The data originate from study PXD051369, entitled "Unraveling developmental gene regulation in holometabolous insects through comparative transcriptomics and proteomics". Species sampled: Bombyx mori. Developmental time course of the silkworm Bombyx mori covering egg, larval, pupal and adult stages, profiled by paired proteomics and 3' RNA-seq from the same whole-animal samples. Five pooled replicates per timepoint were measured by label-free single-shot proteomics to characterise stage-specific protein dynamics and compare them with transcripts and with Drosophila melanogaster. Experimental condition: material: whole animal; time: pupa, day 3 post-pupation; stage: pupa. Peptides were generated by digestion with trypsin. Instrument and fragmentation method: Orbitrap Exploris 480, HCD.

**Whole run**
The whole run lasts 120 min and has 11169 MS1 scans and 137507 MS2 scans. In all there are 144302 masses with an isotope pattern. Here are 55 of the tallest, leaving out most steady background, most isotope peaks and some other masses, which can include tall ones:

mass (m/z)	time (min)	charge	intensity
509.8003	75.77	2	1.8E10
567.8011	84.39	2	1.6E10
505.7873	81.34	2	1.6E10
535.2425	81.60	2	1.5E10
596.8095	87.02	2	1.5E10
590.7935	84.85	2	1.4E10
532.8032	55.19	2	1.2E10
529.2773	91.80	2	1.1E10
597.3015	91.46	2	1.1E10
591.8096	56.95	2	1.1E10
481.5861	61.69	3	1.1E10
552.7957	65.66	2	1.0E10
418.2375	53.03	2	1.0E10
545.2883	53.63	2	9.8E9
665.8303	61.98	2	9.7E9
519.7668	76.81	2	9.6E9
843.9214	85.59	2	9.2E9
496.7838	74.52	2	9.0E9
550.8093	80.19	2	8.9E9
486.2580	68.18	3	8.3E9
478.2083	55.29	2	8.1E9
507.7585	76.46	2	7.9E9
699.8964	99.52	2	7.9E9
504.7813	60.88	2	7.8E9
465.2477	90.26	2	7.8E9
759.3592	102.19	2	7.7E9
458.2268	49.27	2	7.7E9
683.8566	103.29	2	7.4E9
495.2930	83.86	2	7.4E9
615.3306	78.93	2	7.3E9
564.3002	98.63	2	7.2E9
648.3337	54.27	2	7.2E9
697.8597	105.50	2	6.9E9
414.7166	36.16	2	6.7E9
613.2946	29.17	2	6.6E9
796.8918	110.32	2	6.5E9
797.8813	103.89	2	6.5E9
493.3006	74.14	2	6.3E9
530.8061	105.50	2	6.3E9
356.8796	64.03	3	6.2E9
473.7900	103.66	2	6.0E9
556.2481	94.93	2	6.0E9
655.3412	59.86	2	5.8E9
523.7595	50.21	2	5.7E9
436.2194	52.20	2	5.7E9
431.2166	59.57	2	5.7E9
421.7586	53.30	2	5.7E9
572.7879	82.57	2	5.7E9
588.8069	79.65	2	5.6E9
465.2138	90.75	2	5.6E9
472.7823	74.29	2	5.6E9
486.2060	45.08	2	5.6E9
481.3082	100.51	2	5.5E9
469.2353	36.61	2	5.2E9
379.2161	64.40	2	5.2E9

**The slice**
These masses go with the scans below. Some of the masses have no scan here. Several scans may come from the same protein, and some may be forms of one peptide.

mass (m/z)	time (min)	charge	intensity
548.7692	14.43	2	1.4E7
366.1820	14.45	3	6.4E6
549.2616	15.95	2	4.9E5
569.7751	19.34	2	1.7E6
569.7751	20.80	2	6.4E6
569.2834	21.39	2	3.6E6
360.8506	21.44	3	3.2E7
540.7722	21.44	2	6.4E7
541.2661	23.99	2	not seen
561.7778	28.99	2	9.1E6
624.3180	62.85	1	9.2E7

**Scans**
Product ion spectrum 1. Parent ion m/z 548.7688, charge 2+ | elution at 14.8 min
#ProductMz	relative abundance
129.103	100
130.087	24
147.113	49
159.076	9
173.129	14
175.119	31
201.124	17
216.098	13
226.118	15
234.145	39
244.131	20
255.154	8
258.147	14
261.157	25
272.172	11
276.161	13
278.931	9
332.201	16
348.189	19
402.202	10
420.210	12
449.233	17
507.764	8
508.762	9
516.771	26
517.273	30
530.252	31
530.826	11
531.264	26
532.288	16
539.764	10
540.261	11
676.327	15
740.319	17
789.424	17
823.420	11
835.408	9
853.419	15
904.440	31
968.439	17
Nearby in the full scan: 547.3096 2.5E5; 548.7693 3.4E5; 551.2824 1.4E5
Fragment ions:
| m/z | ion |
|---|---|
| 129.103 | y1-H2O+ |
| 130.087 | y1-NH3+ |
| 147.113 | y1+ |
| 226.118 | b2-H2O+ |
| 234.145 | y2+ |
| 244.131 | b2+ |
| 449.233 | y4+ |
| 516.771 | precursor-CH4SO++ |
| 517.273 | precursor-CH4SO++ M+1 |
| 539.764 | precursor-H2O++ |
| 540.261 | precursor-NH3++ |
| 676.327 | y7-CH4SO+ |
| 740.319 | y7+ |
| 835.408 | y8-H2O+ |
| 853.419 | y8+ |
| 904.440 | y9-CH4SO+ |
| 968.439 | y9+ |
Best hit: KDLGM(+15.99)SNTSK (almost certain, 99%)
From: Sex-specific storage-protein 1 (SP1, P09179)

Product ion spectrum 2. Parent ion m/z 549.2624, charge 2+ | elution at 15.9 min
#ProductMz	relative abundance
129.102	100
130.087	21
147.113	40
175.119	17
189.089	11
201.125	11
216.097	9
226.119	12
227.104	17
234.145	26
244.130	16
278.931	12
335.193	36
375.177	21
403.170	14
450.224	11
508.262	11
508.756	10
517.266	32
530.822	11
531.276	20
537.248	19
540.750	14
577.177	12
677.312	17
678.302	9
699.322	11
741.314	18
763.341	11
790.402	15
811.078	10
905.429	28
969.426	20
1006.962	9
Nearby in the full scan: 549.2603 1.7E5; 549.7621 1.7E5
Relative to scan 1, the neutral mass is about 0.99 Da heavier. The peaks in common include scan 1's b2+, y1+ and y2+. Moved by the same mass: that scan's y4+ to 450.224, y7+ to 741.314, y9+ to 969.426.
Fragment ions:
| m/z | ion |
|---|---|
| 129.102 | y1-H2O+ |
| 130.087 | y1-NH3+ |
| 147.113 | y1+ |
| 189.089 | int(TS) |
| 226.119 | b2-H2O+ |
| 227.104 | b2-NH3+ |
| 234.145 | y2+ |
| 244.130 | b2+ |
| 335.193 | y3+ |
| 450.224 | y4+ |
| 517.266 | precursor-CH4SO++ |
| 537.248 | y5+ |
| 540.750 | precursor-NH3++ |
| 677.312 | y7-CH4SO+ |
| 741.314 | y7+ |
| 763.341 | b7+ |
| 790.402 | y8-CH4SO+ |
| 905.429 | y9-CH4SO+ |
| 969.426 | y9+ |
Best hit: KDLGM(+15.99)SN(+0.98)TSK (almost certain, 99%)
From: Sex-specific storage-protein 1 (SP1, P09179)

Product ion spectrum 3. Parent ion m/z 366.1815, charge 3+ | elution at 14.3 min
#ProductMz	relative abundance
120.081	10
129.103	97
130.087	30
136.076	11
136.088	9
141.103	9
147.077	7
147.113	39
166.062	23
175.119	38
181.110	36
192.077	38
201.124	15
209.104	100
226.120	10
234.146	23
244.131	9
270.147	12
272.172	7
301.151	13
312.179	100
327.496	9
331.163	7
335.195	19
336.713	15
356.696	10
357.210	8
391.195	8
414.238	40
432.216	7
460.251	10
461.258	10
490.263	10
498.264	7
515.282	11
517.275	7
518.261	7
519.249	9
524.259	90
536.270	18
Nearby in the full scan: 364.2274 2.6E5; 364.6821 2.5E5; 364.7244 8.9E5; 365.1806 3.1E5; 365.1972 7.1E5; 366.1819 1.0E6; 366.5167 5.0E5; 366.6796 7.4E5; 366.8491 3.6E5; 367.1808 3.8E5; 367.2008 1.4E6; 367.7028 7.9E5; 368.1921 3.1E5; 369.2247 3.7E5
The same neutral mass as scan 1, at another charge and at about the same time. The peaks in common include scan 1's b2+, y1+ and y2+.
Fragment ions:
| m/z | ion |
|---|---|
| 129.103 | y1-H2O+ |
| 130.087 | y1-NH3+ |
| 147.113 | y1+ |
| 226.120 | b2-H2O+ |
| 234.146 | y2+ |
| 244.131 | b2+ |
| 335.195 | y3+ |
| 357.210 | b3+ |
| 414.238 | b4+ |
| 432.216 | y4-NH3+ |
| 518.261 | y5-H2O+ |
| 519.249 | y5-NH3+ |
| 536.270 | y5+ |
Best hit: KDLGM(+15.99)SNTSK (almost certain, 99%)
From: Sex-specific storage-protein 1 (SP1, P09179)

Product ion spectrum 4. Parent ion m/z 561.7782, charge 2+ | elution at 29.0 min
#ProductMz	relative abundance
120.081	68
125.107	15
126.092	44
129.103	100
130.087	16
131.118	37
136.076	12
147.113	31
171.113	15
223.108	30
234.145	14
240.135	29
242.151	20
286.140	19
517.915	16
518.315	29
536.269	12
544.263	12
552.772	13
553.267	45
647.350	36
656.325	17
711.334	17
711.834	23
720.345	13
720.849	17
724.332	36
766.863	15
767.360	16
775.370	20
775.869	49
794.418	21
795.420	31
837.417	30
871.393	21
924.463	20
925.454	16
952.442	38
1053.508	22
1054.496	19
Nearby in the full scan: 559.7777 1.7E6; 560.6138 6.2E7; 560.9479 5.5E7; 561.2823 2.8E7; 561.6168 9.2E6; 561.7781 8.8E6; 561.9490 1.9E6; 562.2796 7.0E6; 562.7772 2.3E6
Against scan 3, the neutral mass is about 26.02 Da heavier. Recurring here: that scan's y1+, y2+ and y5+.
Fragment ions:
| m/z | ion |
|---|---|
| 129.103 | y1-H2O+ |
| 130.087 | y1-NH3+ |
| 147.113 | y1+ |
| 171.113 | b1+ |
| 234.145 | y2+ |
| 286.140 | b2+ |
| 536.269 | y5+ |
| 552.772 | precursor-H2O++ |
| 553.267 | precursor-NH3++ |
| 724.332 | y7+ |
| 837.417 | y8+ |
| 871.393 | b8-H2O+ |
| 952.442 | y9+ |
Best hit: (+42.01)-KDLGMSNTSK (highly likely, 90%)
From: Sex-specific storage-protein 1 (SP1, P09179)

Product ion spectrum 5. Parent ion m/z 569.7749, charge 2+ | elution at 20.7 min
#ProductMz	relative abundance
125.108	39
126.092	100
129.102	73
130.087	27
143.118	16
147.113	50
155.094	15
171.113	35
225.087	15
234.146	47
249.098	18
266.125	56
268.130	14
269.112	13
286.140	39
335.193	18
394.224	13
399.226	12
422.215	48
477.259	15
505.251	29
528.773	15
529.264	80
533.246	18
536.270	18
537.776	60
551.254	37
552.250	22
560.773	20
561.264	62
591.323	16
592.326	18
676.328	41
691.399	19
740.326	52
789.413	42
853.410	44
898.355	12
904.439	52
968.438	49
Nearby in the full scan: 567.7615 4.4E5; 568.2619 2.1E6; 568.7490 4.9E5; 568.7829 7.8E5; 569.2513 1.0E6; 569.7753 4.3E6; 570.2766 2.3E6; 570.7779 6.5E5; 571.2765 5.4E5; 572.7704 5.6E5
Compared with scan 4, the neutral mass is about 15.99 Da heavier. Recurring here: that scan's b1+, b2+, y1+, y2+ and y5+. Shifted by that mass: that scan's y7+ to 740.326, y8+ to 853.410, y9+ to 968.438.
Fragment ions:
| m/z | ion |
|---|---|
| 129.102 | y1-H2O+ |
| 130.087 | y1-NH3+ |
| 143.118 | a1+ |
| 147.113 | y1+ |
| 171.113 | b1+ |
| 234.146 | y2+ |
| 268.130 | b2-H2O+ |
| 269.112 | b2-NH3+ |
| 286.140 | b2+ |
| 335.193 | y3+ |
| 399.226 | b3+ |
| 536.270 | y5+ |
| 537.776 | precursor-CH4SO++ |
| 560.773 | precursor-H2O++ |
| 561.264 | precursor-NH3++ |
| 676.328 | y7-CH4SO+ |
| 740.326 | y7+ |
| 789.413 | y8-CH4SO+ |
| 853.410 | y8+ |
| 904.439 | y9-CH4SO+ |
| 968.438 | y9+ |
Best hit: (+42.01)-KDLGM(+15.99)SNTSK (highly likely, 90%)
From: Sex-specific storage-protein 1 (SP1, P09179)

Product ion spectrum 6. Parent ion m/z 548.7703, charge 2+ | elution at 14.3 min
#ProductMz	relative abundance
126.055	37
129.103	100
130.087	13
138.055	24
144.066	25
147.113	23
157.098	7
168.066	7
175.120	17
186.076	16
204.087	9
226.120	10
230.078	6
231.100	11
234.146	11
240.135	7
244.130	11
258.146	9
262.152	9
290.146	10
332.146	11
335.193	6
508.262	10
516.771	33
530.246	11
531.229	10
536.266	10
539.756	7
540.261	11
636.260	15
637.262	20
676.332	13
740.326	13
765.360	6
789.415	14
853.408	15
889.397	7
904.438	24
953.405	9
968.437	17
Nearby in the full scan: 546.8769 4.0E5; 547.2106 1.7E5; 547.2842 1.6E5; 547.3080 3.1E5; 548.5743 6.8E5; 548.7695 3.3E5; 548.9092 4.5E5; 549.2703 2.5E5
Same precursor as scan 1. The peaks in common include scan 1's b2+, y1+, y2+, y7+, y8+ and y9+.
Fragment ions:
| m/z | ion |
|---|---|
| 129.103 | y1-H2O+ |
| 130.087 | y1-NH3+ |
| 147.113 | y1+ |
| 226.120 | b2-H2O+ |
| 234.146 | y2+ |
| 244.130 | b2+ |
| 335.193 | y3+ |
| 516.771 | precursor-CH4SO++ |
| 536.266 | y5+ |
| 540.261 | precursor-NH3++ |
| 676.332 | y7-CH4SO+ |
| 740.326 | y7+ |
| 789.415 | y8-CH4SO+ |
| 853.408 | y8+ |
| 904.438 | y9-CH4SO+ |
| 968.437 | y9+ |
Best hit: KDLGM(+15.99)SNTSK (almost certain, 99%)
From: Sex-specific storage-protein 1 (SP1, P09179)

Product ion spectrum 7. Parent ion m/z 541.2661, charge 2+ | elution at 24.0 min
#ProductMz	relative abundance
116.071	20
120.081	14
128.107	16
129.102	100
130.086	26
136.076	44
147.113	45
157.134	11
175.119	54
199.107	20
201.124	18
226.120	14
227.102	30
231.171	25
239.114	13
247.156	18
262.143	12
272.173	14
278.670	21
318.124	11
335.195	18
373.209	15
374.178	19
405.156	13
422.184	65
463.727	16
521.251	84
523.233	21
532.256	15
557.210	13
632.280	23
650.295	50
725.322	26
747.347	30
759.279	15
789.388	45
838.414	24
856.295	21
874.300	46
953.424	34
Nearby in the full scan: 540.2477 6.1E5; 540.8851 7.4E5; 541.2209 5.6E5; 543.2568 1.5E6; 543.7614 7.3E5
Relative to scan 2, the neutral mass is about 15.99 Da lighter. Shared peaks include that scan's y1+ and y3+. Moved by the same mass: that scan's b7+ to 747.347, y7+ to 725.322, y9+ to 953.424.
Fragment ions:
| m/z | ion |
|---|---|
| 129.102 | y1-H2O+ |
| 130.086 | y1-NH3+ |
| 147.113 | y1+ |
| 226.120 | b2-H2O+ |
| 227.102 | b2-NH3+ |
| 335.195 | y3+ |
| 374.178 | b7++ |
| 532.256 | precursor-H2O++ |
| 650.295 | y6-H2O+ |
| 725.322 | y7+ |
| 747.347 | b7+ |
| 838.414 | y8+ |
| 953.424 | y9+ |
Best hit: KDLGMSN(+0.98)TSK (highly likely, 95%)
From: Sex-specific storage-protein 1 (SP1, P09179)

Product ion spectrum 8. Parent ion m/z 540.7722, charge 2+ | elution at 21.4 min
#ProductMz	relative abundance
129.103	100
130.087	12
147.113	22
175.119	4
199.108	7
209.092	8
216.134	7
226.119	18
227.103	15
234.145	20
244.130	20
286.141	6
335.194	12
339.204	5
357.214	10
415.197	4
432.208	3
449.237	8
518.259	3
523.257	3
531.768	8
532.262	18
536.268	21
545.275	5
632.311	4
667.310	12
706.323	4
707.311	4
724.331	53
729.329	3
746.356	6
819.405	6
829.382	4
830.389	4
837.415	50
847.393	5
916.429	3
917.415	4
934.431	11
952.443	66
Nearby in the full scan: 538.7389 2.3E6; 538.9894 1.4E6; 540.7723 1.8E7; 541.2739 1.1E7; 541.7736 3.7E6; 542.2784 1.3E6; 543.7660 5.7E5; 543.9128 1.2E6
Compared with scan 7, the neutral mass is about 0.99 Da lighter. The peaks in common include that scan's y1+ and y3+. Shifted by that mass: scan 7's b7+ to 746.356, y7+ to 724.331, y8+ to 837.415, y9+ to 952.443.
Fragment ions:
| m/z | ion |
|---|---|
| 129.103 | y1-H2O+ |
| 130.087 | y1-NH3+ |
| 147.113 | y1+ |
| 216.134 | a2+ |
| 226.119 | b2-H2O+ |
| 227.103 | b2-NH3+ |
| 234.145 | y2+ |
| 244.130 | b2+ |
| 286.141 | int(DLG) |
| 335.194 | y3+ |
| 339.204 | b3-H2O+ |
| 357.214 | b3+ |
| 415.197 | b8-H2O++ |
| 432.208 | y4-NH3+ |
| 449.237 | y4+ |
| 518.259 | y5-H2O+ |
| 531.768 | precursor-H2O++ |
| 532.262 | precursor-NH3++ |
| 536.268 | y5+ |
| 545.275 | b5+ |
| 632.311 | b6+ |
| 667.310 | y6+ |
| 706.323 | y7-H2O+ |
| 707.311 | y7-NH3+ |
| 724.331 | y7+ |
| 729.329 | b7-NH3+ |
| 746.356 | b7+ |
| 819.405 | y8-H2O+ |
| 829.382 | b8-H2O+ |
| 830.389 | b8-H2O+ M+1 |
| 837.415 | y8+ |
| 847.393 | b8+ |
| 916.429 | b9-H2O+ |
| 934.431 | b9+ |
| 952.443 | y9+ |
Best hit: KDLGMSNTSK (almost certain, 99%)
From: Sex-specific storage-protein 1 (SP1, P09179)

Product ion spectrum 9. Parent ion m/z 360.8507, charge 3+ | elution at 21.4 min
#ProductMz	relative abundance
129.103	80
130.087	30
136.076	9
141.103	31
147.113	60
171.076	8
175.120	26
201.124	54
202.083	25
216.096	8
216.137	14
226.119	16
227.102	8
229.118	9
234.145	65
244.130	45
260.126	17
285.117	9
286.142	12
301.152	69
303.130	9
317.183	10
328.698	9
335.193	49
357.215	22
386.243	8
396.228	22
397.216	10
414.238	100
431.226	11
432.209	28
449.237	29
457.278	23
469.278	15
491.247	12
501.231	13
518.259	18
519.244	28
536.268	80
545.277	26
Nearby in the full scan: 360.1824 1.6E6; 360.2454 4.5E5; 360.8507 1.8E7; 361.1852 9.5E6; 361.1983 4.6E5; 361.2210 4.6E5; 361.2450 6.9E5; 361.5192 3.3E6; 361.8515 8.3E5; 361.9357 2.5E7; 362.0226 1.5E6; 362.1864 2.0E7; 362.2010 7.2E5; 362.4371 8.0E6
The same neutral mass as scan 8, at another charge and at about the same time. Shared peaks include that scan's b2+, b3+, b5+, y1+, y2+, y3+, y4+ and y5+.
Fragment ions:
| m/z | ion |
|---|---|
| 129.103 | y1-H2O+ |
| 130.087 | y1-NH3+ |
| 147.113 | y1+ |
| 201.124 | int(DL-CO) |
| 202.083 | int(SN) |
| 216.137 | a2+ |
| 226.119 | b2-H2O+ |
| 227.102 | b2-NH3+ |
| 229.118 | int(DL) |
| 234.145 | y2+ |
| 244.130 | b2+ |
| 260.126 | y5-NH3++ |
| 286.142 | int(DLG) |
| 303.130 | int(SNT) |
| 317.183 | y3-H2O+ |
| 335.193 | y3+ |
| 357.215 | b3+ |
| 386.243 | a4+ |
| 396.228 | b4-H2O+ |
| 414.238 | b4+ |
| 431.226 | y4-H2O+ |
| 432.209 | y4-NH3+ |
| 449.237 | y4+ |
| 518.259 | y5-H2O+ |
| 519.244 | y5-NH3+ |
| 536.268 | y5+ |
| 545.277 | b5+ |
Best hit: KDLGMSNTSK (almost certain, 99%)
From: Sex-specific storage-protein 1 (SP1, P09179)

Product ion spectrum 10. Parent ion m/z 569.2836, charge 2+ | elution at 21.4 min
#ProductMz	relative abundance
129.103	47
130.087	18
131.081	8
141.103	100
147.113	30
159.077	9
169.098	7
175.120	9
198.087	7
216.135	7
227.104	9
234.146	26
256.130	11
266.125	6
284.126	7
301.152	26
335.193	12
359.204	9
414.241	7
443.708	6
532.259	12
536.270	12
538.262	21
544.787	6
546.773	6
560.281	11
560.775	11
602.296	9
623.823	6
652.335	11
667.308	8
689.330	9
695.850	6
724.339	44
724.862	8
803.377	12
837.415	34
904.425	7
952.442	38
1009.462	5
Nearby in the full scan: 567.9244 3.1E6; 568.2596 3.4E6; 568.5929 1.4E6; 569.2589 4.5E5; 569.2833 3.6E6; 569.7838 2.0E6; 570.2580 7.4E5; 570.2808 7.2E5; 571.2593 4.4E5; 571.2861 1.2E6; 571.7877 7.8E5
Relative to scan 9, this peptide measures about 57.02 Da heavier. Shared peaks include that scan's y1+, y2+, y3+ and y5+. Moved by the same mass: scan 9's b2+ to 301.152, b3+ to 414.241, b5+ to 602.296.
Fragment ions:
| m/z | ion |
|---|---|
| 129.103 | y1-H2O+ |
| 130.087 | y1-NH3+ |
| 147.113 | y1+ |
| 216.135 | y2-H2O+ |
| 234.146 | y2+ |
| 284.126 | b2-NH3+ |
| 301.152 | b2+ |
| 335.193 | y3+ |
| 414.241 | b3+ |
| 443.708 | b8-H2O++ |
| 536.270 | y5+ |
| 560.281 | precursor-H2O++ |
| 560.775 | precursor-NH3++ |
| 602.296 | b5+ |
| 667.308 | y6+ |
| 689.330 | b6+ |
| 724.339 | y7+ |
| 803.377 | b7+ |
| 837.415 | y8+ |
| 904.425 | b8+ |
| 952.442 | y9+ |
Best hit: (+57.02)-KDLGMSNTSK (about even, 50%) / K(+57.02)DLGMSNTSK (less likely, 25%)
From: Sex-specific storage-protein 1 (SP1, P09179), if the peptide is right

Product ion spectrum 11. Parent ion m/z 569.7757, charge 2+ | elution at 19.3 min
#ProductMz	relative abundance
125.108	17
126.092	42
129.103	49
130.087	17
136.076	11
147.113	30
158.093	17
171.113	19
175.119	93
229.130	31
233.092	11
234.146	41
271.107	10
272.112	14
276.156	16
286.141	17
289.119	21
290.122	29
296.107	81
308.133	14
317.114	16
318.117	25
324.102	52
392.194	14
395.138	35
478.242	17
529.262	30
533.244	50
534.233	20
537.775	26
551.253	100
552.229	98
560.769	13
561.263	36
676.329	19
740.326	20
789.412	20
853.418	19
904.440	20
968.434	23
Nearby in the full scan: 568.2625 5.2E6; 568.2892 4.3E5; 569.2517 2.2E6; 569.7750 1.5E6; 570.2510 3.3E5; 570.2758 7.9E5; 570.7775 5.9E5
The same precursor as scan 5. Shared peaks include scan 5's b1+, b2+, y1+, y2+, y7+, y8+ and y9+.
Fragment ions:
| m/z | ion |
|---|---|
| 129.103 | y1-H2O+ |
| 130.087 | y1-NH3+ |
| 147.113 | y1+ |
| 171.113 | b1+ |
| 234.146 | y2+ |
| 286.141 | b2+ |
| 537.775 | precursor-CH4SO++ |
| 560.769 | precursor-H2O++ |
| 561.263 | precursor-NH3++ |
| 676.329 | y7-CH4SO+ |
| 740.326 | y7+ |
| 789.412 | y8-CH4SO+ |
| 853.418 | y8+ |
| 904.440 | y9-CH4SO+ |
| 968.434 | y9+ |
Best hit: (+42.01)-KDLGM(+15.99)SNTSK (highly likely, 90%)
From: Sex-specific storage-protein 1 (SP1, P09179)

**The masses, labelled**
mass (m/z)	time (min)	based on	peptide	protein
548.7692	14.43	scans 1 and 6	KDLGM(+15.99)SNTSK	SP1
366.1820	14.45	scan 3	KDLGM(+15.99)SNTSK	SP1
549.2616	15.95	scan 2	KDLGM(+15.99)SN(+0.98)TSK	SP1
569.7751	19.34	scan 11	(+42.01)-KDLGM(+15.99)SNTSK	SP1
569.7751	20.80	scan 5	(+42.01)-KDLGM(+15.99)SNTSK	SP1
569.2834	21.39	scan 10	(+57.02)-KDLGMSNTSK (uncertain)	SP1, if the peptide is right
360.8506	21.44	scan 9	KDLGMSNTSK	SP1
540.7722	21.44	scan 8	KDLGMSNTSK	SP1
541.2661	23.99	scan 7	KDLGMSN(+0.98)TSK	SP1
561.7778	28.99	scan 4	(+42.01)-KDLGMSNTSK	SP1
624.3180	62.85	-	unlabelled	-